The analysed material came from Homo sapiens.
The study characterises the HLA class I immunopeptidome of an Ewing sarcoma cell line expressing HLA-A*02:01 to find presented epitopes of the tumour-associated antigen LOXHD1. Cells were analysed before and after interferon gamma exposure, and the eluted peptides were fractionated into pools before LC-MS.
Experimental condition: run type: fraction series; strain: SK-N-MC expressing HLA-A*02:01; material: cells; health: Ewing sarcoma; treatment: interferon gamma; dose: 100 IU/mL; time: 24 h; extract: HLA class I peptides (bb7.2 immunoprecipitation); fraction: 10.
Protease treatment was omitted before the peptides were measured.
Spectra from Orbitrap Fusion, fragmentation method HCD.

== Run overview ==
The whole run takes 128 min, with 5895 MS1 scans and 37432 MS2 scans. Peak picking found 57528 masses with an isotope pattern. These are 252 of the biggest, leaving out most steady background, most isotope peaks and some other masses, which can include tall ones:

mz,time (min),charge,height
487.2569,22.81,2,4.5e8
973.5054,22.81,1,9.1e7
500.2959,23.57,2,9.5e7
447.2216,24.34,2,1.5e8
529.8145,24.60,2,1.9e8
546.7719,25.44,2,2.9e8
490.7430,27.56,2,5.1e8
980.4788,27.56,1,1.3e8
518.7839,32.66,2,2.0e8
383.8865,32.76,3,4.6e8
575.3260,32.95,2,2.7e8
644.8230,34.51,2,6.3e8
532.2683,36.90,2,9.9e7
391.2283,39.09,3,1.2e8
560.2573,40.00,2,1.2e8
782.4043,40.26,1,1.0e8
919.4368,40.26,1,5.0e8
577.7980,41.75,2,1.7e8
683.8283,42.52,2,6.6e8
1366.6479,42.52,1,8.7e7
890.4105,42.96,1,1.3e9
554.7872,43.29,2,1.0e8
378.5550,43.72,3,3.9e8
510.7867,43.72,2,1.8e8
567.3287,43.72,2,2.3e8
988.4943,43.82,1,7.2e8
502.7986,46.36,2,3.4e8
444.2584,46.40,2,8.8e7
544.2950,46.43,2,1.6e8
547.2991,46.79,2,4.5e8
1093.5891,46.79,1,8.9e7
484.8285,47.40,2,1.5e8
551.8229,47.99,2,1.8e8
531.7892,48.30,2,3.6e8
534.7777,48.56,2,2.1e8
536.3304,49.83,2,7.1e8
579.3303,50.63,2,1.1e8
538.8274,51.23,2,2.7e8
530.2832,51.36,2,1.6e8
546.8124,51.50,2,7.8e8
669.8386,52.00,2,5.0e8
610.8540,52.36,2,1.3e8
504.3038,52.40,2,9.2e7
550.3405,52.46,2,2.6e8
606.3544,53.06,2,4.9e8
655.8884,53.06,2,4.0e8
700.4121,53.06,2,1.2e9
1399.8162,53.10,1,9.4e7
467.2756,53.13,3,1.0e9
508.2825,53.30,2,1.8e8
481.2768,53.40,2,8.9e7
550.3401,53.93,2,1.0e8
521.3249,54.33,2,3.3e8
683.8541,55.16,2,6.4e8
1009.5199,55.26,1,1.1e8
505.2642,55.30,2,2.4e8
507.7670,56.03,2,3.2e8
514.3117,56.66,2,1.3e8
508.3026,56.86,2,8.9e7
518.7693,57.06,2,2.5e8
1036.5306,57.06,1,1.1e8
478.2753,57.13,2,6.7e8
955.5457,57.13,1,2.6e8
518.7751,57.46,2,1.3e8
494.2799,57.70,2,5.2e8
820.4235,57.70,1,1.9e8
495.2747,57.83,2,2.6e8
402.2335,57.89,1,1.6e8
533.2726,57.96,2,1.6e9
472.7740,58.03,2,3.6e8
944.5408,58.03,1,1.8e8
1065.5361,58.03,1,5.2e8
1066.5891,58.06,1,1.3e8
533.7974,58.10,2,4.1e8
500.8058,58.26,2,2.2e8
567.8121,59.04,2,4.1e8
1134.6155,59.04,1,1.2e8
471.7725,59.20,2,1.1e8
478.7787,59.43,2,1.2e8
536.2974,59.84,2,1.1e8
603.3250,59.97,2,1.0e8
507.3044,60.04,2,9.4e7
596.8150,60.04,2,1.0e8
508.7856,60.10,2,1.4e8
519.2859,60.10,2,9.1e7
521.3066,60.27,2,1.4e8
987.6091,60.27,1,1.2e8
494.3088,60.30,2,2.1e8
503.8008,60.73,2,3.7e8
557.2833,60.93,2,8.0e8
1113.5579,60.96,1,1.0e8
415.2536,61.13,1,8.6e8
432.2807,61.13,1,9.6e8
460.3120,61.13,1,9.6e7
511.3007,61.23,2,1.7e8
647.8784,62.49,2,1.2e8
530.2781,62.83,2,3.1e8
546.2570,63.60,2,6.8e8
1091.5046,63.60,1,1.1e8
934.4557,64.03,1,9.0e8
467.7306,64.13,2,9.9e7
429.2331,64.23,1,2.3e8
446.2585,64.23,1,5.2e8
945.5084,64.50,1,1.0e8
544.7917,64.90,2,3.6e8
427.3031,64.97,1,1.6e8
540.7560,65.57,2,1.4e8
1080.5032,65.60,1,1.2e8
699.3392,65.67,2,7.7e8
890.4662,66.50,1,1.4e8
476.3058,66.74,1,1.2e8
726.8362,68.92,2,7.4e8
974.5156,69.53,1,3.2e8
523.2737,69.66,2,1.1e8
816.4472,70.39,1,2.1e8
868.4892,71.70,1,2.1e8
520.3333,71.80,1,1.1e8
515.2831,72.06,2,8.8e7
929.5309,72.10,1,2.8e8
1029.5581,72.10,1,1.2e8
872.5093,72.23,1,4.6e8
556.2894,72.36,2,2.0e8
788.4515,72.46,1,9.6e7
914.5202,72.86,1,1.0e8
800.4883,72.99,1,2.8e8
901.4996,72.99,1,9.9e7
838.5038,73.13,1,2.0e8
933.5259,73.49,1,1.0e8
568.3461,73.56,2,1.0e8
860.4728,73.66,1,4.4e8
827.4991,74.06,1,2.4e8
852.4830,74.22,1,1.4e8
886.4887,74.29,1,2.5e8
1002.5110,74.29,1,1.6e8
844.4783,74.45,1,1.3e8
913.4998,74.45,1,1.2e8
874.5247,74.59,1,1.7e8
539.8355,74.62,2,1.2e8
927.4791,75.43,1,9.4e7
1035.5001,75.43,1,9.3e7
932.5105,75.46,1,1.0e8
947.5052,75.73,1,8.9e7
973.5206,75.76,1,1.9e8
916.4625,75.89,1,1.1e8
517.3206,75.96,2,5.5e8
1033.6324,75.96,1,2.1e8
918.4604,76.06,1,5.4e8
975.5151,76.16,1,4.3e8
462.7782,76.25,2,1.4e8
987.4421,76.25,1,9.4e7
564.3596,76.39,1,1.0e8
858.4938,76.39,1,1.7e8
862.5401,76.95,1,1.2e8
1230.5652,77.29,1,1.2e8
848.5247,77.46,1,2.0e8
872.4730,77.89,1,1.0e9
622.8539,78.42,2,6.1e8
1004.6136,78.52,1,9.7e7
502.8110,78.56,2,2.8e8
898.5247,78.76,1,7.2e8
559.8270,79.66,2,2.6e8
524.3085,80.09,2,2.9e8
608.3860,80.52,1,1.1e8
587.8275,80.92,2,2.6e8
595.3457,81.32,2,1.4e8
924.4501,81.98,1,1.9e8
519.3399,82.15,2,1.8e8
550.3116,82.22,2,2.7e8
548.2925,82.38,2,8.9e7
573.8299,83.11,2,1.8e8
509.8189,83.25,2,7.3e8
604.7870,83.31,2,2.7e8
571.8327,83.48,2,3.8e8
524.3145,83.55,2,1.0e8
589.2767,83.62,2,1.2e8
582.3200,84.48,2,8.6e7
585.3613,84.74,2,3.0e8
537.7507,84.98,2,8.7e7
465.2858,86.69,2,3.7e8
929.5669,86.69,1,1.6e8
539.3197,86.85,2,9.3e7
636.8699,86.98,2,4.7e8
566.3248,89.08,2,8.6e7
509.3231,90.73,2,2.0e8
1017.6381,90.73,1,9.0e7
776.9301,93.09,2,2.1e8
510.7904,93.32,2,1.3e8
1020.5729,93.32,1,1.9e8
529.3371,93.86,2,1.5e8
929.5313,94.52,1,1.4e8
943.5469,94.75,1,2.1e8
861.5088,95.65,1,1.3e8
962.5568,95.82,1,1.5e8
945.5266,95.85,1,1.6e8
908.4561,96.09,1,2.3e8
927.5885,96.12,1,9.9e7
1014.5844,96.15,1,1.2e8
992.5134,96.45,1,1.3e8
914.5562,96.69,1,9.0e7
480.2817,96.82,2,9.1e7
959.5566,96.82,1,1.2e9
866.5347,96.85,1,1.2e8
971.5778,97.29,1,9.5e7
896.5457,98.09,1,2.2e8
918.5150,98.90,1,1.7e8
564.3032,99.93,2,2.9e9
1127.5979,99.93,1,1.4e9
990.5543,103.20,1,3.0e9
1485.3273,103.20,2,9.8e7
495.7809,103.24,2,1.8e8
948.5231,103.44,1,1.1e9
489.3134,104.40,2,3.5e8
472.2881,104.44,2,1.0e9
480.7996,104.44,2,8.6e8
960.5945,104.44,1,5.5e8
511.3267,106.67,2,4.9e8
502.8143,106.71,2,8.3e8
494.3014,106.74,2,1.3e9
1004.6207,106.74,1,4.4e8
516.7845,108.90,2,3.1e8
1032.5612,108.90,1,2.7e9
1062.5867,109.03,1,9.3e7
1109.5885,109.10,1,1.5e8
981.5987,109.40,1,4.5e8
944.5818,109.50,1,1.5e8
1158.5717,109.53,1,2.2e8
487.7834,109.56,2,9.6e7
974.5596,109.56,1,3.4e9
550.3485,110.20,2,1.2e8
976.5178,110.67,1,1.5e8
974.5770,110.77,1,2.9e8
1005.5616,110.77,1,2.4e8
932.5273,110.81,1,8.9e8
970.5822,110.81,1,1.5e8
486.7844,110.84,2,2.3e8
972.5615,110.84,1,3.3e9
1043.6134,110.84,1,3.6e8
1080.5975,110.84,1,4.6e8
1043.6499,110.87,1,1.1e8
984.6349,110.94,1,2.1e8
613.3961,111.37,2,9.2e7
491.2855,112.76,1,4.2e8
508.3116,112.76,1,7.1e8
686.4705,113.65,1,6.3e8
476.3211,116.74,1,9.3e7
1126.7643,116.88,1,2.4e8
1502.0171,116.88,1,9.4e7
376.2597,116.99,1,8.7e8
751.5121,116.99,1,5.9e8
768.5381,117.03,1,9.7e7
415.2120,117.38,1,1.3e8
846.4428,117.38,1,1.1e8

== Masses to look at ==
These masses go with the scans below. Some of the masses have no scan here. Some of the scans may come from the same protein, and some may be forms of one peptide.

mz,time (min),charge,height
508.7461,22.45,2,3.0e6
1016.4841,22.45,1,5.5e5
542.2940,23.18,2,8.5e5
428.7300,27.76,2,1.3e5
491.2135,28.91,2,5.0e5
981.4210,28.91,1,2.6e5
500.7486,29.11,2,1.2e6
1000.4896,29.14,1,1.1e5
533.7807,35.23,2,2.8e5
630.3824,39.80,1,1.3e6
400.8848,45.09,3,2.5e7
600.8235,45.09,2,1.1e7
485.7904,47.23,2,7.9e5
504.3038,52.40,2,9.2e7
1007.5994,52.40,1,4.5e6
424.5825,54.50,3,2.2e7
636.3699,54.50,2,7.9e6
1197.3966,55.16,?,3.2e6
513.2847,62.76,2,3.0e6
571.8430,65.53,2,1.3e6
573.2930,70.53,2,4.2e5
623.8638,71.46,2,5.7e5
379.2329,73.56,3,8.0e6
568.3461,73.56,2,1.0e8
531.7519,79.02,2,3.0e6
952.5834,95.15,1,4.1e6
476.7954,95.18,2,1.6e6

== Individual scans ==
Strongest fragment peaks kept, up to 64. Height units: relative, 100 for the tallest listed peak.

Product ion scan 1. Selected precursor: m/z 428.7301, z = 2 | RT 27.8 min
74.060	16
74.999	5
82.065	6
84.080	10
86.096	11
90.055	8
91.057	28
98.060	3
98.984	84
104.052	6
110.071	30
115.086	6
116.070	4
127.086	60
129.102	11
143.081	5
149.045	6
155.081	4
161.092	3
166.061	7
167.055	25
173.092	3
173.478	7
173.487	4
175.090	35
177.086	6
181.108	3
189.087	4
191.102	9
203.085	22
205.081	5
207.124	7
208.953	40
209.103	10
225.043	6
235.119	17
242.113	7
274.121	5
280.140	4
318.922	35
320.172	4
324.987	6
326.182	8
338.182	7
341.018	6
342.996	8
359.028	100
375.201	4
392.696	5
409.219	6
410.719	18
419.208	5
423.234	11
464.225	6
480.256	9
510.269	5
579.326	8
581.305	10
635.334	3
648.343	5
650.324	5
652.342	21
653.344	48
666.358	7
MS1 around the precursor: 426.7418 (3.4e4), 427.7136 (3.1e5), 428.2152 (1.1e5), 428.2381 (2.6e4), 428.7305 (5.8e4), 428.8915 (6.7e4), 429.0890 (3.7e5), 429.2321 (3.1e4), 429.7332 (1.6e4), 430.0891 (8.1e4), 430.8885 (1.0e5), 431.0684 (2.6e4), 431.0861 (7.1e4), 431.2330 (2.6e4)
Shortlist:
* SLHAAVSTA [0.90]
Fragment matches:
m/z 90.055: y1
m/z 191.102: y2
m/z 338.182: b3
m/z 409.219: b4
m/z 480.256: b5
m/z 579.326: b6
m/z 666.358: b7
m/z 173.092: y2-H2O
m/z 320.172: b3-H2O
m/z 648.343: b7-H2O
m/z 375.201: b8-H2O^2
m/z 74.060: Imm-T
m/z 86.096: Imm-L/I
m/z 110.071: Imm-H
Likely also present: AMAASPHAV, charge 2, m/z 427.71; its peaks: b2 203.085, b3 274.121, y3 326.182, y4 423.234, y5 510.269, y6 581.305, y7 652.342

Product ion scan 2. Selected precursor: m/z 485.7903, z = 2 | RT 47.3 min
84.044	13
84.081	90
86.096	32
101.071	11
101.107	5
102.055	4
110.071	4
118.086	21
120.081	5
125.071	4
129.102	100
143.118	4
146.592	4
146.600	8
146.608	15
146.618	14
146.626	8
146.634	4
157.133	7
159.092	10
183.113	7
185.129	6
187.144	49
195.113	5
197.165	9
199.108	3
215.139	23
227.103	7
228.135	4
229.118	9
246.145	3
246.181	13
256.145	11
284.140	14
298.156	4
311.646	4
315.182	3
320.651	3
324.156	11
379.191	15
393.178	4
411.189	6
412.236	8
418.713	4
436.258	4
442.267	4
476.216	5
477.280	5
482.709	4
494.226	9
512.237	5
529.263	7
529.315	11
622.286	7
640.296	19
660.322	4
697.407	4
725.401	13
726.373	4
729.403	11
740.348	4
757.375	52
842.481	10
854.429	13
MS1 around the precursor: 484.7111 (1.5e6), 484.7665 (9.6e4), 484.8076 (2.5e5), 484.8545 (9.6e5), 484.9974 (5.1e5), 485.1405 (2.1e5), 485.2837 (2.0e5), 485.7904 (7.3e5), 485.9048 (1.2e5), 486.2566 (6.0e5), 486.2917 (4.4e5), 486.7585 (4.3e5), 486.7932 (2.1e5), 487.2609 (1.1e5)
Shortlist:
* KLAEPWKV [0.99]
Fragment matches:
m/z 118.086: y1
m/z 246.181: y2
m/z 529.315: y4
m/z 729.403: y6
m/z 842.481: y7
m/z 442.267: b4
m/z 725.401: b6
m/z 101.107: a1
m/z 697.407: a6
m/z 477.280: prec-NH3^2
m/z 84.044: Imm-E-H2O
m/z 84.081: Imm-K-NH3
m/z 86.096: Imm-L/I
m/z 102.055: Imm-E
m/z 159.092: Imm-W
Likely also present: TLPPESTQV, charge 2, m/z 486.26; its peaks: b2 215.139, y2 246.145, y6 660.322, b7 726.373, y7 757.375, b8 854.429

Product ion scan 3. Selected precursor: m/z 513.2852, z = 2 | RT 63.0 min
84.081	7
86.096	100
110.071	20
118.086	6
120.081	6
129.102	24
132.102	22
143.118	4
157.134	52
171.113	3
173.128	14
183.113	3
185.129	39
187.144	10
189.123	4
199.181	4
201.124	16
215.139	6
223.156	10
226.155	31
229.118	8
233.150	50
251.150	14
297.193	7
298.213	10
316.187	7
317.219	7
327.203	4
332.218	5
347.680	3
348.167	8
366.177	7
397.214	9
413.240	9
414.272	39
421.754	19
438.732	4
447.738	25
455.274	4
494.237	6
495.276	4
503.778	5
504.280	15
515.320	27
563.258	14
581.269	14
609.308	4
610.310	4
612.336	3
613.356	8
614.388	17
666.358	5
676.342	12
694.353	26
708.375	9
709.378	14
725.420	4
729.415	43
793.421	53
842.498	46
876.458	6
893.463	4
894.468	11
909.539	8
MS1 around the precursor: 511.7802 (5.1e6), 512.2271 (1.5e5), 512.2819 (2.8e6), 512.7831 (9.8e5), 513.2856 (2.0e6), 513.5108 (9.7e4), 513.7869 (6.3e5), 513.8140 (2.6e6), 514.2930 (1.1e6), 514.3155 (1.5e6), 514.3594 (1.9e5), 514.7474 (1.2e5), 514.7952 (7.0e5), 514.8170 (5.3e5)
Shortlist:
* HLDQSIVTI [0.99]
Fragment matches:
m/z 132.102: y1
m/z 233.150: y2
m/z 332.218: y3
m/z 251.150: b2
m/z 366.177: b3
m/z 494.237: b4
m/z 581.269: b5
m/z 694.353: b6
m/z 347.680: b6^2
m/z 793.421: b7
m/z 397.214: b7^2
m/z 894.468: b8
m/z 447.738: b8^2
m/z 215.139: y2-H2O
m/z 348.167: b3-H2O
m/z 563.258: b5-H2O
m/z 676.342: b6-H2O
m/z 876.458: b8-H2O
m/z 438.732: b8-H2O^2
m/z 223.156: a2
m/z 666.358: a6
m/z 504.280: prec-H2O^2
m/z 173.128: SI-CO internal
m/z 183.113: SI-H2O internal
m/z 201.124: SI internal
m/z 229.118: LD internal
m/z 86.096: Imm-L/I
m/z 110.071: Imm-H
Likely also present: ALLDVTPKAV, charge 2, m/z 513.81; its peaks: y1 118.086, b2 185.129, y2 189.123, b3 298.213, y3 317.219, b4 413.240, y4 414.272, y5 515.320, b6 613.356, y6 614.388, y7 729.415, y8 842.498, b9 909.539

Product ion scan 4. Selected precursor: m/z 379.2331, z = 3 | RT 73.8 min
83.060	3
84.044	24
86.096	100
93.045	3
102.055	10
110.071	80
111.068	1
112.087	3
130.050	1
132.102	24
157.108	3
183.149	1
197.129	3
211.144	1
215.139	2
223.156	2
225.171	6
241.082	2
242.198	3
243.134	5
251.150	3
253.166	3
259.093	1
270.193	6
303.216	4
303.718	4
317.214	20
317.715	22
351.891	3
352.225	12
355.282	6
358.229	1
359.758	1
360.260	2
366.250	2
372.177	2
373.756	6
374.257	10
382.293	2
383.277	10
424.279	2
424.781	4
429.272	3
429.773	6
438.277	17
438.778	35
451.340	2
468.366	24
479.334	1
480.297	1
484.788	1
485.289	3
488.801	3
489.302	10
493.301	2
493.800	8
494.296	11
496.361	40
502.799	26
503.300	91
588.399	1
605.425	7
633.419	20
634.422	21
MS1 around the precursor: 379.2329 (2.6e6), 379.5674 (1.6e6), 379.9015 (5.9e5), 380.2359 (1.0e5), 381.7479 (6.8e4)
Shortlist:
* RLLLHLEEL [0.80]
* LRLLHIEEL [0.15]
Fragment matches (best match):
m/z 132.102: y1
m/z 270.193: b2
m/z 383.277: b3
m/z 496.361: b4
m/z 633.419: b5
m/z 317.214: b5^2
m/z 373.756: b6^2
m/z 438.277: b7^2
m/z 502.799: b8^2
m/z 243.134: y2-H2O
m/z 372.177: y3-H2O
m/z 253.166: b2-NH3
m/z 366.250: b3-NH3
m/z 479.334: b4-NH3
m/z 429.272: b7-H2O^2
m/z 242.198: a2
m/z 355.282: a3
m/z 468.366: a4
m/z 605.425: a5
m/z 223.156: LH-CO internal
m/z 241.082: EE-H2O internal
m/z 251.150: LH internal
m/z 259.093: EE internal
m/z 84.044: Imm-E-H2O
m/z 86.096: Imm-L/I
m/z 102.055: Imm-E
m/z 110.071: Imm-H
m/z 112.087: Imm-R-NH3

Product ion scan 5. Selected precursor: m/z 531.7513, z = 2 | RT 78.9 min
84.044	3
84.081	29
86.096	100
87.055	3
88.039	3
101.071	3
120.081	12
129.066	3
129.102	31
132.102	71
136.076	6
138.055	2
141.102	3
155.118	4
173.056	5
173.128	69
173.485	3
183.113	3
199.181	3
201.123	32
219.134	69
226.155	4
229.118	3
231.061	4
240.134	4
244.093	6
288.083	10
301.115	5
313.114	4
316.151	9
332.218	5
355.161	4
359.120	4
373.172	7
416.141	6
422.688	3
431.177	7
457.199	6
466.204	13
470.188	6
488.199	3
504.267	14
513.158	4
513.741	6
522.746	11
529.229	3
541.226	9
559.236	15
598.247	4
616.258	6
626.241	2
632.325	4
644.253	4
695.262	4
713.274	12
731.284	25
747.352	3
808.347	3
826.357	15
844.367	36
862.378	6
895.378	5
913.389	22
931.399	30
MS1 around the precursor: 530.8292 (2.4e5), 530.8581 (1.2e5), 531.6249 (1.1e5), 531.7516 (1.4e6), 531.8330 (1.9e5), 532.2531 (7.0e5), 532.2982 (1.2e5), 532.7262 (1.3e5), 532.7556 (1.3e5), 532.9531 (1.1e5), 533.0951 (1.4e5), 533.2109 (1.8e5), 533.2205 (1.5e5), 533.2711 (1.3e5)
Shortlist:
* SLDDGAGDLSL [0.99]
Fragment matches:
m/z 132.102: y1
m/z 219.134: y2
m/z 332.218: y3
m/z 504.267: y5
m/z 632.325: y7
m/z 747.352: y8
m/z 862.378: y9
m/z 201.123: b2
m/z 316.151: b3
m/z 431.177: b4
m/z 488.199: b5
m/z 559.236: b6
m/z 616.258: b7
m/z 731.284: b8
m/z 844.367: b9
m/z 931.399: b10
m/z 183.113: b2-H2O
m/z 470.188: b5-H2O
m/z 541.226: b6-H2O
m/z 598.247: b7-H2O
m/z 713.274: b8-H2O
m/z 826.357: b9-H2O
m/z 913.389: b10-H2O
m/z 173.128: a2
m/z 522.746: prec-H2O^2
m/z 101.071: GA-CO internal
m/z 129.066: GA internal
m/z 173.056: DG internal
m/z 229.118: LD internal
m/z 231.061: DD internal
m/z 244.093: DGA internal
m/z 288.083: DDG internal
m/z 301.115: DGAG internal
m/z 359.120: DDGA internal
m/z 373.172: GDLS internal
m/z 86.096: Imm-L/I
m/z 88.039: Imm-D

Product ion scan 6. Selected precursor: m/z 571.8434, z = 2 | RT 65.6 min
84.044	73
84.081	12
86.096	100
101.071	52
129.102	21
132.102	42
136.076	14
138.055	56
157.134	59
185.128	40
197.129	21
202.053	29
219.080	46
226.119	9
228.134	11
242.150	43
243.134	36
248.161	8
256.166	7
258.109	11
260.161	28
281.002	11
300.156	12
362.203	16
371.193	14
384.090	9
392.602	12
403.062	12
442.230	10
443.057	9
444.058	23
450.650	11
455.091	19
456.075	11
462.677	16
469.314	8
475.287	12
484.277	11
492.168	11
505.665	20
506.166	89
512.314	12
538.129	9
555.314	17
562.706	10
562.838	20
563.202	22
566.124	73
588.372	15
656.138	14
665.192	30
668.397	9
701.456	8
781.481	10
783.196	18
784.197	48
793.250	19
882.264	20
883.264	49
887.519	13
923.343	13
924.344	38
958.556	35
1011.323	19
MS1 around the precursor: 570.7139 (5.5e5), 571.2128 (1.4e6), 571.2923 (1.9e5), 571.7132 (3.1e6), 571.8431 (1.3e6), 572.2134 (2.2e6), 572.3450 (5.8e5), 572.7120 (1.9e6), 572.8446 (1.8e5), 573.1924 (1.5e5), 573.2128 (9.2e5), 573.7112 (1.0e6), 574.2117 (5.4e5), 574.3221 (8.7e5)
Shortlist:
* ALADAILINKT [0.99]
Fragment matches:
m/z 248.161: y2
m/z 362.203: y3
m/z 475.287: y4
m/z 588.372: y5
m/z 701.456: y6
m/z 887.519: y8
m/z 958.556: y9
m/z 185.128: b2
m/z 256.166: b3
m/z 371.193: b4
m/z 442.230: b5
m/z 555.314: b6
m/z 668.397: b7
m/z 781.481: b8
m/z 512.314: b10^2
m/z 157.134: a2
m/z 562.838: prec-H2O^2
m/z 258.109: ADA internal
m/z 300.156: LAD internal
m/z 469.314: LINK internal
m/z 84.081: Imm-K-NH3
m/z 86.096: Imm-L/I

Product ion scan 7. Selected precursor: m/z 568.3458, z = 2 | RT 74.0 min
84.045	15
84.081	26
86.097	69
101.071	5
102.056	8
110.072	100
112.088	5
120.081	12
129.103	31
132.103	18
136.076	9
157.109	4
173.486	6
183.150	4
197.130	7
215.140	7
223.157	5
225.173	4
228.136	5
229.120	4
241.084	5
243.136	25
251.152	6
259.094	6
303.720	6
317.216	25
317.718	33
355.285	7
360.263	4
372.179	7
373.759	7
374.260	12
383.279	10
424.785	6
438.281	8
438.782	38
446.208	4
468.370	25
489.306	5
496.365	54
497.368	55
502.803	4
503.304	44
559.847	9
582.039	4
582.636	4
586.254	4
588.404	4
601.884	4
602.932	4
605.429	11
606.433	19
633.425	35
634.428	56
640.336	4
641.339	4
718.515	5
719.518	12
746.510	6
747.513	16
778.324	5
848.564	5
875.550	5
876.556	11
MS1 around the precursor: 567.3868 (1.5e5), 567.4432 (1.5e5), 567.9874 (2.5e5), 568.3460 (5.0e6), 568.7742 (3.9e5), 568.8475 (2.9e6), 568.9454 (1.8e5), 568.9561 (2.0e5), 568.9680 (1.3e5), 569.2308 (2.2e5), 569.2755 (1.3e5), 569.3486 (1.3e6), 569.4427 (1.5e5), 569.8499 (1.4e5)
Shortlist:
* RLLLHLEEL [0.95]
Fragment matches:
m/z 132.103: y1
m/z 640.336: y5
m/z 383.279: b3
m/z 496.365: b4
m/z 633.425: b5
m/z 317.216: b5^2
m/z 746.510: b6
m/z 373.759: b6^2
m/z 875.550: b7
m/z 438.281: b7^2
m/z 502.803: b8^2
m/z 243.136: y2-H2O
m/z 372.179: y3-H2O
m/z 355.285: a3
m/z 468.370: a4
m/z 605.429: a5
m/z 718.515: a6
m/z 84.045: Imm-E-H2O
m/z 86.097: Imm-L/I
m/z 102.056: Imm-E
m/z 110.072: Imm-H
m/z 112.088: Imm-R-NH3

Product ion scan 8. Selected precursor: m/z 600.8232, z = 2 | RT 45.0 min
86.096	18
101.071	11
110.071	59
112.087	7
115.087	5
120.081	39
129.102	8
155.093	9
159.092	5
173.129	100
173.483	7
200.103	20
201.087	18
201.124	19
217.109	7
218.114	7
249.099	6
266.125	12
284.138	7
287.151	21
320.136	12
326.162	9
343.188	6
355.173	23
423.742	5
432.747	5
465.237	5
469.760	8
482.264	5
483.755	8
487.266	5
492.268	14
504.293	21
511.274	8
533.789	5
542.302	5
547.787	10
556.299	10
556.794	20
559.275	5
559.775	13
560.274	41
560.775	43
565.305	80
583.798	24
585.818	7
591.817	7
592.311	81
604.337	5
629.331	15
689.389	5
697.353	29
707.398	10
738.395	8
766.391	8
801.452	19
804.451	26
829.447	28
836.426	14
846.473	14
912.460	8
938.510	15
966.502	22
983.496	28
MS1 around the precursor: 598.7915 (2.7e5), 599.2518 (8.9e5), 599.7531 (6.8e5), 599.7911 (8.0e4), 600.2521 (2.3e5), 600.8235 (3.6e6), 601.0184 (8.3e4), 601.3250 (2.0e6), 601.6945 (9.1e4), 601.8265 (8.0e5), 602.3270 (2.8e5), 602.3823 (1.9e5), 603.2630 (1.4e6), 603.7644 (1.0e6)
Shortlist:
* SLFRWRHQA [0.99]
Fragment matches:
m/z 218.114: y2
m/z 355.173: y3
m/z 511.274: y4
m/z 697.353: y5
m/z 201.124: b2
m/z 504.293: b4
m/z 846.473: b6
m/z 423.742: b6^2
m/z 492.268: b7^2
m/z 556.299: b8^2
m/z 200.103: y2-H2O
m/z 201.087: y2-NH3
m/z 836.426: y6-NH3
m/z 983.496: y7-NH3
m/z 487.266: b4-NH3
m/z 829.447: b6-NH3
m/z 966.502: b7-NH3
m/z 483.755: b7-NH3^2
m/z 547.787: b8-NH3^2
m/z 173.129: a2
m/z 591.817: prec-H2O^2
m/z 592.311: prec-NH3^2
m/z 266.125: HQ internal
m/z 343.188: RW internal
m/z 86.096: Imm-L/I
m/z 101.071: Imm-Q
m/z 110.071: Imm-H
m/z 112.087: Imm-R-NH3
m/z 120.081: Imm-F
m/z 159.092: Imm-W

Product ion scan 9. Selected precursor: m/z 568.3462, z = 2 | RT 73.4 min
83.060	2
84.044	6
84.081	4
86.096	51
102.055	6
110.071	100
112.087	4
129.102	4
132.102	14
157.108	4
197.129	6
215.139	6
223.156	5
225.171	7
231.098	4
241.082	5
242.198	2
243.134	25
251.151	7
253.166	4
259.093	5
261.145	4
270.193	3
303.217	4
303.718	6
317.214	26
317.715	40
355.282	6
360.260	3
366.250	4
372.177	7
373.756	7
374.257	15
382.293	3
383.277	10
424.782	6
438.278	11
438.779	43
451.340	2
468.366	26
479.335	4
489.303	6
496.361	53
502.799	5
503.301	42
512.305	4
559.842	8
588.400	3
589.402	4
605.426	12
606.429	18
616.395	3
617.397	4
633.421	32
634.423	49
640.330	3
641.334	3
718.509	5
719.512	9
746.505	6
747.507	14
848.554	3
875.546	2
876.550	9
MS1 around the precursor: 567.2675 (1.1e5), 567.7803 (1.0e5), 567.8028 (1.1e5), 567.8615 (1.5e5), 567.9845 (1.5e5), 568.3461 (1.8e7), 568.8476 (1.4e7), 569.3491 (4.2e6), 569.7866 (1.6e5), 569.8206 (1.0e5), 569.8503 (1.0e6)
Same precursor as scan 7. Shared peaks include that scan's b5^2, b6, b6^2, b7, b7^2, b8^2, y1 and y5.
Shortlist:
* RLLLHLEEL [0.85]
* LRLLHIEEL [0.10]
Fragment matches (best match):
m/z 132.102: y1
m/z 261.145: y2
m/z 640.330: y5
m/z 270.193: b2
m/z 383.277: b3
m/z 496.361: b4
m/z 633.421: b5
m/z 317.214: b5^2
m/z 746.505: b6
m/z 373.756: b6^2
m/z 875.546: b7
m/z 438.278: b7^2
m/z 502.799: b8^2
m/z 243.134: y2-H2O
m/z 372.177: y3-H2O
m/z 253.166: b2-NH3
m/z 366.250: b3-NH3
m/z 479.335: b4-NH3
m/z 616.395: b5-NH3
m/z 242.198: a2
m/z 355.282: a3
m/z 468.366: a4
m/z 605.426: a5
m/z 718.509: a6
m/z 223.156: LH-CO internal
m/z 231.098: EE-CO internal
m/z 241.082: EE-H2O internal
m/z 251.151: LH internal
m/z 259.093: EE internal
m/z 84.044: Imm-E-H2O
m/z 86.096: Imm-L/I
m/z 102.055: Imm-E
m/z 110.071: Imm-H
m/z 112.087: Imm-R-NH3

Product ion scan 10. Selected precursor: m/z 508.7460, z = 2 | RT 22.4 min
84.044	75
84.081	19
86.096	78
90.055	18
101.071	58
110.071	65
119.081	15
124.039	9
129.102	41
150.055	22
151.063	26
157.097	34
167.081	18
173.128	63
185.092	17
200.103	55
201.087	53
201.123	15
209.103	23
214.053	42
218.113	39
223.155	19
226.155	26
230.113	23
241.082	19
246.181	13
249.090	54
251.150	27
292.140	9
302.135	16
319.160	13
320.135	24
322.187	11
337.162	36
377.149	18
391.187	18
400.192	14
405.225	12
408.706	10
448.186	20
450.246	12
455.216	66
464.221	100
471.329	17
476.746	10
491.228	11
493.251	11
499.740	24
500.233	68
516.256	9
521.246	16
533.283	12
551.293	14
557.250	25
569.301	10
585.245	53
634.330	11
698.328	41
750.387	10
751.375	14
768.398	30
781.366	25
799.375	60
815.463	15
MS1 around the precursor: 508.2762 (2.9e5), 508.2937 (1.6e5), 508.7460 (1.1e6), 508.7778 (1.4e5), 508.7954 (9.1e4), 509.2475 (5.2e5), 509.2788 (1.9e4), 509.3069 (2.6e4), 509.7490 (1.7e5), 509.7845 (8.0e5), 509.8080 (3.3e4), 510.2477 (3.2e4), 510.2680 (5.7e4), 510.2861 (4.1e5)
Shortlist:
* TM[Oxidation]QAHITQA [0.99]
Fragment matches:
m/z 90.055: y1
m/z 218.113: y2
m/z 319.160: y3
m/z 569.301: y5
m/z 768.398: y7
m/z 249.090: b2
m/z 377.149: b3
m/z 448.186: b4
m/z 585.245: b5
m/z 698.328: b6
m/z 799.375: b7
m/z 400.192: b7^2
m/z 464.221: b8^2
m/z 200.103: y2-H2O
m/z 201.087: y2-NH3
m/z 302.135: y3-NH3
m/z 551.293: y5-H2O
m/z 750.387: y7-H2O
m/z 751.375: y7-NH3
m/z 185.092: b2-CH4SO
m/z 521.246: b5-CH4SO
m/z 634.330: b6-CH4SO
m/z 781.366: b7-H2O
m/z 391.187: b7-H2O^2
m/z 455.216: b8-H2O^2
m/z 557.250: a5
m/z 476.746: prec-CH4SO^2
m/z 499.740: prec-H2O^2
m/z 500.233: prec-NH3^2
m/z 209.103: AH internal
m/z 223.155: HI-CO internal
m/z 230.113: TQ internal
m/z 251.150: HI internal
m/z 322.187: AHI internal
m/z 337.162: QAH internal
m/z 450.246: QAHI internal
m/z 84.044: Imm-Q-NH3
m/z 86.096: Imm-L/I
m/z 101.071: Imm-Q
m/z 110.071: Imm-H

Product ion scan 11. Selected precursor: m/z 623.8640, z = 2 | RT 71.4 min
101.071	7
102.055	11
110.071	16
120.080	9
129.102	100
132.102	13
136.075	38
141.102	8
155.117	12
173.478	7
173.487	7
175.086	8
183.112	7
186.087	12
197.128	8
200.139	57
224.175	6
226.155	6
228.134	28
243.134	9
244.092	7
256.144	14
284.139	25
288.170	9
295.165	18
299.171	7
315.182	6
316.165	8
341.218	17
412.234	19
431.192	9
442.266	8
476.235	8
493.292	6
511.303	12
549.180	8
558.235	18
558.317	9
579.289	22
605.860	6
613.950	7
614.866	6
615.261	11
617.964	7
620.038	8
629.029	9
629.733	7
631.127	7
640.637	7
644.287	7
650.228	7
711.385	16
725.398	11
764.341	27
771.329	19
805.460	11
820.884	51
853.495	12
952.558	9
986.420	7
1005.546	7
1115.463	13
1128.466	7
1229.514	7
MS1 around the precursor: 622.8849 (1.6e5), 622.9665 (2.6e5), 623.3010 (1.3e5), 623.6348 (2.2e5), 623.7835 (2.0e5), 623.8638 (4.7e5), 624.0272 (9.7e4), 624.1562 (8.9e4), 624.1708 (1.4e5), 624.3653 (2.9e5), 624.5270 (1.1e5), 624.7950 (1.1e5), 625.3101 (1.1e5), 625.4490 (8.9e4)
Relative to scan 2, this peptide measures about 276.15 Da heavier. Shared peaks include that scan's b4 and b6. Moved by the same mass: scan 2's y4 to 805.460 (y6 here), y6 to 1005.546 (y8 here).
Shortlist:
* KLAEPWKVYL [0.99]
Fragment matches:
m/z 132.102: y1
m/z 295.165: y2
m/z 805.460: y6
m/z 1005.546: y8
m/z 442.266: b4
m/z 725.398: b6
m/z 853.495: b7
m/z 952.558: b8
m/z 558.317: b9^2
m/z 224.175: b2-H2O
m/z 102.055: Imm-E
m/z 136.075: Imm-Y

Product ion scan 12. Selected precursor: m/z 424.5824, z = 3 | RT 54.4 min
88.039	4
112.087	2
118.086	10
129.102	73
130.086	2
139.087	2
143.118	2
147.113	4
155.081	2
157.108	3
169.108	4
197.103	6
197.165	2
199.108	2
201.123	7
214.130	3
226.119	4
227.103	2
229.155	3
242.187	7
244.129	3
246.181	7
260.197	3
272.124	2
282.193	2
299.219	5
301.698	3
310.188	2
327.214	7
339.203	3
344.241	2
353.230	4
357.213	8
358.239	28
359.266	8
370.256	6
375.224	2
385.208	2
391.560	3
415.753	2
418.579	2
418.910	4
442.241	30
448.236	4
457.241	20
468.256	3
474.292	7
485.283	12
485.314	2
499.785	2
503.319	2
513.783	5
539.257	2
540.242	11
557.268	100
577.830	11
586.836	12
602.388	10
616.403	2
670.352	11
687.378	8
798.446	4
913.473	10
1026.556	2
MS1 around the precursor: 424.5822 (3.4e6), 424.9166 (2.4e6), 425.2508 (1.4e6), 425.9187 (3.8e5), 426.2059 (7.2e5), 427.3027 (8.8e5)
Shortlist:
* RGLDDIKDLKV [0.99]
Fragment matches:
m/z 118.086: y1
m/z 246.181: y2
m/z 359.266: y3
m/z 474.292: y4
m/z 602.388: y5
m/z 301.698: y5^2
m/z 358.239: y6^2
m/z 415.753: y7^2
m/z 214.130: b2
m/z 327.214: b3
m/z 442.241: b4
m/z 557.268: b5
m/z 670.352: b6
m/z 798.446: b7
m/z 913.473: b8
m/z 457.241: b8^2
m/z 1026.556: b9
m/z 513.783: b9^2
m/z 577.830: b10^2
m/z 229.155: y2-NH3
m/z 197.103: b2-NH3
m/z 310.188: b3-NH3
m/z 539.257: b5-H2O
m/z 540.242: b5-NH3
m/z 448.236: b8-H2O^2
m/z 299.219: a3
m/z 418.579: prec-H2O^3
m/z 418.910: prec-NH3^3
m/z 242.187: IK internal
m/z 244.129: KD internal
m/z 357.213: DIK internal
m/z 88.039: Imm-D
m/z 112.087: Imm-R-NH3

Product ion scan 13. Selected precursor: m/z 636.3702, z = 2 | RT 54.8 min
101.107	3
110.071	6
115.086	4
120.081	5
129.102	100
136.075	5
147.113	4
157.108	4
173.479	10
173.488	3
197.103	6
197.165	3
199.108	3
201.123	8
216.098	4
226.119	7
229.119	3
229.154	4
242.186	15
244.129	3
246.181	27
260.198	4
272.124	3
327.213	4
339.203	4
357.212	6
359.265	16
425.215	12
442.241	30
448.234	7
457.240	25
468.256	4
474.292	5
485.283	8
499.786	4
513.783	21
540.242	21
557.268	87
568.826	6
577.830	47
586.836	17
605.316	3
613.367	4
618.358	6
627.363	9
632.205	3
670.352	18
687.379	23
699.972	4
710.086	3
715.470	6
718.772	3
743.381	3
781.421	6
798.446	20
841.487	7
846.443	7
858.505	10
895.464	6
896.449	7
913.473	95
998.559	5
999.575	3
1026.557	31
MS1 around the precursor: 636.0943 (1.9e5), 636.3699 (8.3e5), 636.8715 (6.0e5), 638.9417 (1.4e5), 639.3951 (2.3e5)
The same neutral mass as scan 12, in a different charge state and at about the same time. Recurring here: scan 12's b8, b8^2, b9, b9^2, b10^2, y2, y3 and y4.
Shortlist:
* RGLDDIKDLKV [0.99]
Fragment matches:
m/z 246.181: y2
m/z 359.265: y3
m/z 474.292: y4
m/z 715.470: y6
m/z 327.213: b3
m/z 442.241: b4
m/z 557.268: b5
m/z 670.352: b6
m/z 798.446: b7
m/z 913.473: b8
m/z 457.240: b8^2
m/z 1026.557: b9
m/z 513.783: b9^2
m/z 577.830: b10^2
m/z 229.154: y2-NH3
m/z 197.103: b2-NH3
m/z 425.215: b4-NH3
m/z 540.242: b5-NH3
m/z 781.421: b7-NH3
m/z 895.464: b8-H2O
m/z 896.449: b8-NH3
m/z 448.234: b8-H2O^2
m/z 568.826: b10-H2O^2
m/z 998.559: a9
m/z 627.363: prec-H2O^2
m/z 201.123: LD-CO internal
m/z 229.119: LD internal
m/z 242.186: IK internal
m/z 244.129: KD internal
m/z 357.212: DIK internal
m/z 101.107: Imm-K

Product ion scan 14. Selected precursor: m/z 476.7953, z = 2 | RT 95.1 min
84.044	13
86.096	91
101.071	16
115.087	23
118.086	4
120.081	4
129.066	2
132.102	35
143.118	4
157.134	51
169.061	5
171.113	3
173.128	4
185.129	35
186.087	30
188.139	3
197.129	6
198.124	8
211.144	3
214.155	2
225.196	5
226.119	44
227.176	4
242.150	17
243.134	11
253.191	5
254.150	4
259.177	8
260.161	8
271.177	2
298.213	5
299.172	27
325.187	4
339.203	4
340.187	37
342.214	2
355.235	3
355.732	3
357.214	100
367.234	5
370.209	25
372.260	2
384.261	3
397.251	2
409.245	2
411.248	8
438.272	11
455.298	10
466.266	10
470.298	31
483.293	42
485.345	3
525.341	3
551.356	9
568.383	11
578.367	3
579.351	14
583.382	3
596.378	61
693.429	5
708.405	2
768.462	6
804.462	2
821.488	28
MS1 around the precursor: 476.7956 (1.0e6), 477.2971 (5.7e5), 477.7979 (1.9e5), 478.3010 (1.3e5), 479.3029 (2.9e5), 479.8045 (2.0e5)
Shortlist:
* ALGQILPQL [0.99]
Fragment matches:
m/z 132.102: y1
m/z 260.161: y2
m/z 357.214: y3
m/z 470.298: y4
m/z 583.382: y5
m/z 768.462: y7
m/z 185.129: b2
m/z 242.150: b3
m/z 370.209: b4
m/z 483.293: b5
m/z 596.378: b6
m/z 693.429: b7
m/z 821.488: b8
m/z 243.134: y2-NH3
m/z 339.203: y3-H2O
m/z 340.187: y3-NH3
m/z 466.266: b5-NH3
m/z 578.367: b6-H2O
m/z 579.351: b6-NH3
m/z 804.462: b8-NH3
m/z 157.134: a2
m/z 214.155: a3
m/z 342.214: a4
m/z 455.298: a5
m/z 568.383: a6
m/z 143.118: LG-CO internal
m/z 171.113: LG internal
m/z 186.087: GQ internal
m/z 198.124: PQ-CO internal
m/z 211.144: LP internal
m/z 226.119: PQ internal
m/z 227.176: IL internal
m/z 299.172: LGQ internal
m/z 355.235: QIL internal
m/z 84.044: Imm-Q-NH3
m/z 86.096: Imm-L/I
m/z 101.071: Imm-Q

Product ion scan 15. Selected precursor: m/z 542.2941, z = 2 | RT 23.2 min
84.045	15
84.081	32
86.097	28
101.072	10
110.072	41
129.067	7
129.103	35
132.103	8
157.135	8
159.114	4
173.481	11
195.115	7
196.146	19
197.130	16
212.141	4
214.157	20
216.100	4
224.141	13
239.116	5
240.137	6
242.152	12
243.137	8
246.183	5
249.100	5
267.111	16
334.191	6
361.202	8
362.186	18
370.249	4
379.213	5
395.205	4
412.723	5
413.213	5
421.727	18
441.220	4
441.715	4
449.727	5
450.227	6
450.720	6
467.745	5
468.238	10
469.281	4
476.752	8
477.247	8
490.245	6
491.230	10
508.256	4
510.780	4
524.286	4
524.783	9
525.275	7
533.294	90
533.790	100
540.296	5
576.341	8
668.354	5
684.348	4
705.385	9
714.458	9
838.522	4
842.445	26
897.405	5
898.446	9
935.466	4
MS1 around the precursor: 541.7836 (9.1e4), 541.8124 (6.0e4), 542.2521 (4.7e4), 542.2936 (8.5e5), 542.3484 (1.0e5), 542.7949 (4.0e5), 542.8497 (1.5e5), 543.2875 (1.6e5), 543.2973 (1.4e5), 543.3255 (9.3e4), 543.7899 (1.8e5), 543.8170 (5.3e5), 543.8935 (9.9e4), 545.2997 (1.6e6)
Shortlist:
* QLHEKTSQL [0.99]
Fragment matches:
m/z 132.103: y1
m/z 576.341: y5
m/z 705.385: y6
m/z 842.445: y7
m/z 421.727: y7^2
m/z 242.152: b2
m/z 379.213: b3
m/z 508.256: b4
m/z 412.723: b7^2
m/z 476.752: b8^2
m/z 243.137: y2-NH3
m/z 413.213: y7-NH3^2
m/z 224.141: b2-H2O
m/z 361.202: b3-H2O
m/z 362.186: b3-NH3
m/z 490.245: b4-H2O
m/z 491.230: b4-NH3
m/z 935.466: b8-NH3
m/z 467.745: b8-H2O^2
m/z 468.238: b8-NH3^2
m/z 101.072: a1
m/z 214.157: a2
m/z 533.294: prec-H2O^2
m/z 533.790: prec-NH3^2
m/z 216.100: SQ internal
m/z 239.116: HE-CO internal
m/z 249.100: HE-H2O internal
m/z 267.111: HE internal
m/z 395.205: HEK internal
m/z 84.045: Imm-E-H2O
m/z 84.081: Imm-K-NH3
m/z 86.097: Imm-L/I
m/z 110.072: Imm-H

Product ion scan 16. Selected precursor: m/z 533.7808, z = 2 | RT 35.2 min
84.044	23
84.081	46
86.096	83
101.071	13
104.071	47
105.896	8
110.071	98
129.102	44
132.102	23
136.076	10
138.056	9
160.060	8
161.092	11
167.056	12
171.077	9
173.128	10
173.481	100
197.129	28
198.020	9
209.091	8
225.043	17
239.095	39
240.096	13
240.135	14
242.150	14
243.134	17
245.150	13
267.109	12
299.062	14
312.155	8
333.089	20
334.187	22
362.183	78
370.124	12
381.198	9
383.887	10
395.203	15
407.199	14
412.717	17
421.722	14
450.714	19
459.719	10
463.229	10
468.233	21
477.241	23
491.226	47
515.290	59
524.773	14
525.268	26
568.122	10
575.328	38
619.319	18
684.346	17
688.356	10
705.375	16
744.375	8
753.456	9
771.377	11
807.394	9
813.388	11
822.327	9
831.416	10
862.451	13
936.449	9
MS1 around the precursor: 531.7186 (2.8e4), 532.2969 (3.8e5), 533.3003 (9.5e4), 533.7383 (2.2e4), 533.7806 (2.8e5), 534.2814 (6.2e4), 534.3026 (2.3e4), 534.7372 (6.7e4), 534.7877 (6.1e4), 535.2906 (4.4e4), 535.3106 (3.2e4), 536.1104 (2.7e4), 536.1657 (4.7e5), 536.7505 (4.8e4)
Compared with scan 15, this peptide measures about 17.03 Da lighter. Shared peaks include that scan's y1, y6 and y7^2. Moved by the same mass, divided by the ion's charge: scan 15's b3 to 362.183, b4 to 491.226, b8^2 to 468.233.
Shortlist:
* [Gln->pyro-Glu]-QLHEKTSQL [0.99]
Fragment matches:
m/z 132.102: y1
m/z 705.375: y6
m/z 421.722: y7^2
m/z 362.183: b3
m/z 491.226: b4
m/z 619.319: b5
m/z 807.394: b7
m/z 468.233: b8^2
m/z 242.150: y2-H2O
m/z 243.134: y2-NH3
m/z 688.356: y6-NH3
m/z 412.717: y7-H2O^2
m/z 395.203: b7-H2O^2
m/z 459.719: b8-NH3^2
m/z 84.044: a1
m/z 197.129: a2
m/z 334.187: a3
m/z 463.229: a4
m/z 524.773: prec-H2O^2
m/z 525.268: prec-NH3^2
m/z 267.109: HE internal
m/z 84.081: Imm-K-NH3
m/z 86.096: Imm-L/I
m/z 101.071: Imm-Q
m/z 110.071: Imm-H

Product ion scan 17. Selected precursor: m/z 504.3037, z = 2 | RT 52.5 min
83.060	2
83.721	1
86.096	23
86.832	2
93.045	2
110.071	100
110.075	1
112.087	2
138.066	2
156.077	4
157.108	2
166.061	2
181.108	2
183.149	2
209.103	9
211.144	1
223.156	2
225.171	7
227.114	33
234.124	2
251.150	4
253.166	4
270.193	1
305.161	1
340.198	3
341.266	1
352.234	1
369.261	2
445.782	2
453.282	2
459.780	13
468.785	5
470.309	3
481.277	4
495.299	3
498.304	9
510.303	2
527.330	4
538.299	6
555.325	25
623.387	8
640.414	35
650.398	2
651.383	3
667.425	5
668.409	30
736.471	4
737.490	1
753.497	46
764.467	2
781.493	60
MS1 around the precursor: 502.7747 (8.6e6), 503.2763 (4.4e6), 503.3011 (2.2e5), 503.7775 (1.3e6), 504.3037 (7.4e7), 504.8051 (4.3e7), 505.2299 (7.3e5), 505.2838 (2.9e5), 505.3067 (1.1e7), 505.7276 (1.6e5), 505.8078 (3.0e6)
Shortlist:
* RLVEGILHA [0.99]
Fragment matches:
m/z 227.114: y2
m/z 340.198: y3
m/z 453.282: y4
m/z 510.303: y5
m/z 270.193: b2
m/z 369.261: b3
m/z 498.304: b4
m/z 555.325: b5
m/z 668.409: b6
m/z 781.493: b7
m/z 459.780: b8^2
m/z 209.103: y2-H2O
m/z 253.166: b2-NH3
m/z 352.234: b3-NH3
m/z 481.277: b4-NH3
m/z 538.299: b5-NH3
m/z 650.398: b6-H2O
m/z 651.383: b6-NH3
m/z 764.467: b7-NH3
m/z 341.266: a3
m/z 470.309: a4
m/z 527.330: a5
m/z 640.414: a6
m/z 753.497: a7
m/z 495.299: prec-H2O^2
m/z 223.156: LH-CO internal
m/z 251.150: LH internal
m/z 86.096: Imm-L/I
m/z 110.071: Imm-H
m/z 112.087: Imm-R-NH3

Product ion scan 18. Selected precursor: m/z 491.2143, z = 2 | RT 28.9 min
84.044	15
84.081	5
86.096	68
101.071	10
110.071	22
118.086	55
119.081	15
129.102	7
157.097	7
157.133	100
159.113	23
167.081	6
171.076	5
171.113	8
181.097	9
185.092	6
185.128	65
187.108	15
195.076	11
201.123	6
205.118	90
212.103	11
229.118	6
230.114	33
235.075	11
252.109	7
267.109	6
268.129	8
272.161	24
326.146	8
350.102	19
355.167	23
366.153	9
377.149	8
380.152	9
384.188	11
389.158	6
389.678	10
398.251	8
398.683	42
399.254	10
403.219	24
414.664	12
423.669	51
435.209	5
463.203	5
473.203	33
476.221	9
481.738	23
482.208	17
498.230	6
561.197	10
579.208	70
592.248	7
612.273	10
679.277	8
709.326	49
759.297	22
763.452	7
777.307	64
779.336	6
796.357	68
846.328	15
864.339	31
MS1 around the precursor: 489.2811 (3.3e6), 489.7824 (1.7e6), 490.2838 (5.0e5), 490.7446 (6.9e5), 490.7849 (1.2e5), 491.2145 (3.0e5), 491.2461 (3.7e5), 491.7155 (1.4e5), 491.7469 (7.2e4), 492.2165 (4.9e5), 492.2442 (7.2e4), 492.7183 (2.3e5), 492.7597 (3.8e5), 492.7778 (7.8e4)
Shortlist:
* TQM[Oxidation]SDPTSV [0.99]
Fragment matches:
m/z 118.086: y1
m/z 205.118: y2
m/z 403.219: y4
m/z 230.114: b2
m/z 377.149: b3
m/z 579.208: b5
m/z 777.307: b7
m/z 864.339: b8
m/z 187.108: y2-H2O
m/z 212.103: b2-H2O
m/z 561.197: b5-H2O
m/z 759.297: b7-H2O
m/z 846.328: b8-H2O
m/z 482.208: prec-H2O^2
m/z 350.102: M[Oxidation]SD internal
m/z 84.044: Imm-Q-NH3
m/z 101.071: Imm-Q

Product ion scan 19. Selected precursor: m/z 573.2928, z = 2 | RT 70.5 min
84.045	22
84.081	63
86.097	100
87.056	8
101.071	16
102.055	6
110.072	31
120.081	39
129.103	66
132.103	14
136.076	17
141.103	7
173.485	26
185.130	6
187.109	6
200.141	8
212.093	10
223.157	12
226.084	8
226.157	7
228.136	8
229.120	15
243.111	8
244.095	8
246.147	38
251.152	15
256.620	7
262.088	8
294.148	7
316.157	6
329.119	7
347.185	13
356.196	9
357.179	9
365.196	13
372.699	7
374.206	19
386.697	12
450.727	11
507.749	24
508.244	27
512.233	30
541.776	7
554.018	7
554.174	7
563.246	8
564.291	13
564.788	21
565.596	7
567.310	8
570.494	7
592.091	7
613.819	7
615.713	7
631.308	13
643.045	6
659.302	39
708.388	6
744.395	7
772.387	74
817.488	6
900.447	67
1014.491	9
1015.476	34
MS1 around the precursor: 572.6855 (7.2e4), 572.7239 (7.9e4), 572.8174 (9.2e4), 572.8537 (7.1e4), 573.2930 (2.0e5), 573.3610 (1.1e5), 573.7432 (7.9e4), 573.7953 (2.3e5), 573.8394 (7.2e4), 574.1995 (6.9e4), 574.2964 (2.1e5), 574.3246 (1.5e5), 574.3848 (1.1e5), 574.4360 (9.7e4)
Shortlist:
* HLNM[Oxidation]FIQNL [0.99]
Fragment matches:
m/z 132.103: y1
m/z 246.147: y2
m/z 374.206: y3
m/z 251.152: b2
m/z 365.196: b3
m/z 512.233: b4
m/z 256.620: b4^2
m/z 659.302: b5
m/z 772.387: b6
m/z 386.697: b6^2
m/z 900.447: b7
m/z 450.727: b7^2
m/z 1014.491: b8
m/z 507.749: b8^2
m/z 228.136: y2-H2O
m/z 229.120: y2-NH3
m/z 356.196: y3-H2O
m/z 357.179: y3-NH3
m/z 347.185: b3-H2O
m/z 708.388: b6-CH4SO
m/z 223.157: a2
m/z 631.308: a5
m/z 744.395: a6
m/z 564.291: prec-H2O^2
m/z 564.788: prec-NH3^2
m/z 243.111: QN internal
m/z 262.088: NM[Oxidation] internal
m/z 84.045: Imm-Q-NH3
m/z 86.097: Imm-L/I
m/z 87.056: Imm-N
m/z 101.071: Imm-Q
m/z 110.072: Imm-H
m/z 120.081: Imm-F

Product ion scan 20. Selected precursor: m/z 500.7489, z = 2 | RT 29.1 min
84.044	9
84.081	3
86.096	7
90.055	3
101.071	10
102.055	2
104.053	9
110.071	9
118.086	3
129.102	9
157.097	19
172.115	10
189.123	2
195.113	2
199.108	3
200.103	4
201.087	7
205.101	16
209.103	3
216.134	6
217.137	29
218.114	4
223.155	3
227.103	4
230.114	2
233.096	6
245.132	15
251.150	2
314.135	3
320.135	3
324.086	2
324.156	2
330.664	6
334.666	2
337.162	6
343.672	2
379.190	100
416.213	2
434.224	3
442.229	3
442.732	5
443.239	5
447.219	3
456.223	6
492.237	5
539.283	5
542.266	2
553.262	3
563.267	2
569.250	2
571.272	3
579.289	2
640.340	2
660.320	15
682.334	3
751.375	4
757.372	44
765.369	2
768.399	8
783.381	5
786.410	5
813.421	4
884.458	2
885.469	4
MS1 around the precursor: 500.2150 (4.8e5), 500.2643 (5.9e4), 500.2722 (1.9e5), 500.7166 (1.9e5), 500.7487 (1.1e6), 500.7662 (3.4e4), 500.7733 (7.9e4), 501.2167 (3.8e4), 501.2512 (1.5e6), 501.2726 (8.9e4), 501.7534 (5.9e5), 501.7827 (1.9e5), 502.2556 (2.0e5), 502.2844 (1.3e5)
Against scan 10, the neutral mass is about 15.99 Da lighter. Recurring here: scan 10's y1, y2 and y7. Shifted by that mass, divided by the ion's charge: that scan's b2 to 233.096, b5 to 569.250, b6 to 682.334, b7 to 783.381, b8^2 to 456.223.
Shortlist:
* TMQAHITQA [0.99]
Fragment matches:
m/z 90.055: y1
m/z 218.114: y2
m/z 640.340: y6
m/z 768.399: y7
m/z 233.096: b2
m/z 569.250: b5
m/z 682.334: b6
m/z 783.381: b7
m/z 456.223: b8^2
m/z 200.103: y2-H2O
m/z 201.087: y2-NH3
m/z 751.375: y7-NH3
m/z 765.369: b7-H2O
m/z 447.219: b8-H2O^2
m/z 205.101: a2
m/z 492.237: prec-NH3^2
m/z 337.162: QAH internal
m/z 84.044: Imm-Q-NH3
m/z 86.096: Imm-L/I
m/z 101.071: Imm-Q
m/z 104.053: Imm-M
m/z 110.071: Imm-H

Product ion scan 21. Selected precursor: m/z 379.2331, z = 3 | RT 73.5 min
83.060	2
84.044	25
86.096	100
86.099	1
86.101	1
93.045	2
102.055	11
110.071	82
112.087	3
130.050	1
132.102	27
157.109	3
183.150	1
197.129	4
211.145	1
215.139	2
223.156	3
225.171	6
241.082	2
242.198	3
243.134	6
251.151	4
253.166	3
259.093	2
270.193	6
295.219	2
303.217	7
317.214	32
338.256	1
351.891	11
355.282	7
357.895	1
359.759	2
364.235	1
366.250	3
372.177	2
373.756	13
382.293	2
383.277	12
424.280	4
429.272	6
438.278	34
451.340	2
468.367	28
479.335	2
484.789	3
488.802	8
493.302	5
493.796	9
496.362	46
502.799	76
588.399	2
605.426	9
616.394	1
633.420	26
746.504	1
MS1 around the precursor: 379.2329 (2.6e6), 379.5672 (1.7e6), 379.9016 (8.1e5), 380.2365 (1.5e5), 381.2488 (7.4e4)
The same neutral mass as scan 9, in a different charge state and at about the same time. Shared peaks include scan 9's b4, b5, b5^2, b6, b6^2, b7^2, b8^2 and y1.
Shortlist:
* RLLLHLEEL [0.85]
* LRLLHIEEL [0.10]
Fragment matches (best match):
m/z 132.102: y1
m/z 270.193: b2
m/z 383.277: b3
m/z 496.362: b4
m/z 633.420: b5
m/z 317.214: b5^2
m/z 746.504: b6
m/z 373.756: b6^2
m/z 438.278: b7^2
m/z 502.799: b8^2
m/z 243.134: y2-H2O
m/z 372.177: y3-H2O
m/z 253.166: b2-NH3
m/z 366.250: b3-NH3
m/z 479.335: b4-NH3
m/z 616.394: b5-NH3
m/z 429.272: b7-H2O^2
m/z 493.796: b8-H2O^2
m/z 242.198: a2
m/z 355.282: a3
m/z 468.367: a4
m/z 605.426: a5
m/z 223.156: LH-CO internal
m/z 241.082: EE-H2O internal
m/z 251.151: LH internal
m/z 259.093: EE internal
m/z 364.235: LLH internal
m/z 84.044: Imm-E-H2O
m/z 86.096: Imm-L/I
m/z 102.055: Imm-E
m/z 110.071: Imm-H
m/z 112.087: Imm-R-NH3

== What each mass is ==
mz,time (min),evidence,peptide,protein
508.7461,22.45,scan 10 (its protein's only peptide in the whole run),TM[Oxidation]QAHITQA,USP42 (rests on one peptide)
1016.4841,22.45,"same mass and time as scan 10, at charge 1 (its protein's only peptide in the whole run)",TM[Oxidation]QAHITQA,USP42 (rests on one peptide)
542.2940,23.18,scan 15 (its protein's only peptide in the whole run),QLHEKTSQL,ATE1 (rests on one peptide)
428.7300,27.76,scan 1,SLHAAVSTA,TMEM276
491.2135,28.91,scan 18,TQM[Oxidation]SDPTSV,LPIN2
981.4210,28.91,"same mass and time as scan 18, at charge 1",TQM[Oxidation]SDPTSV,LPIN2
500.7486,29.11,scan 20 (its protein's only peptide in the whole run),TMQAHITQA,USP42 (rests on one peptide)
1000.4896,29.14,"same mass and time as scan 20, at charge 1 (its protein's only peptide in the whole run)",TMQAHITQA,USP42 (rests on one peptide)
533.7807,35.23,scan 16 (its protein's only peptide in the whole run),[Gln->pyro-Glu]-QLHEKTSQL,ATE1 (rests on one peptide)
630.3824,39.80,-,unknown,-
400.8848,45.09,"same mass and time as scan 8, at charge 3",SLFRWRHQA,CDC37
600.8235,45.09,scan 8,SLFRWRHQA,CDC37
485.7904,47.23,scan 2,KLAEPWKV,CASZ1
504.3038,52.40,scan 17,RLVEGILHA,TARDBP
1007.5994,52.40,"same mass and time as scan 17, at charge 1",RLVEGILHA,TARDBP
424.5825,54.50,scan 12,RGLDDIKDLKV,MOV10
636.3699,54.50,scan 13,RGLDDIKDLKV,MOV10
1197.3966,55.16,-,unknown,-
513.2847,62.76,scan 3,HLDQSIVTI,ZNG1A (or a close relative)
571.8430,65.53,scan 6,ALADAILINKT,ZNG1A (or a close relative)
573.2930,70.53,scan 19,HLNM[Oxidation]FIQNL,ZNG1A (or a close relative)
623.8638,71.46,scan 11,KLAEPWKVYL,CASZ1
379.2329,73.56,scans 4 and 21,RLLLHLEEL,MOV10
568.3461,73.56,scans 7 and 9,RLLLHLEEL,MOV10
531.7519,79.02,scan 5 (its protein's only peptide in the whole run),SLDDGAGDLSL,PLAG1 (rests on one peptide)
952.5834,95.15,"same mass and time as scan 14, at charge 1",ALGQILPQL,LPIN2
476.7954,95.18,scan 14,ALGQILPQL,LPIN2

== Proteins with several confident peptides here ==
- Scans 2 and 11: 2 peptides of Zinc finger protein castor homolog 1 (CASZ1, Q86V15). These scans cover residues 1001-1010 of its 1759 residues.
- Scans 3, 6 and 19: 3 peptides of Zinc-regulated GTPase metalloprotein activator 1A (ZNG1A, Q9BRT8). These scans cover residues 195-205, 269-277 and 289-297 of its 395 residues. Each could also come from a close relative.
- Scans 7, 9, 12, 13 and 21: 2 peptides of Helicase MOV-10 (MOV10, Q9HCE1). These scans cover residues 341-349 and 852-862 of its 1003 residues. Scan 4 may belong here too.
- Scans 14 and 18: 2 peptides of Phosphatidate phosphatase LPIN2 (LPIN2, Q92539). These scans cover residues 334-342 and 699-707 of its 896 residues.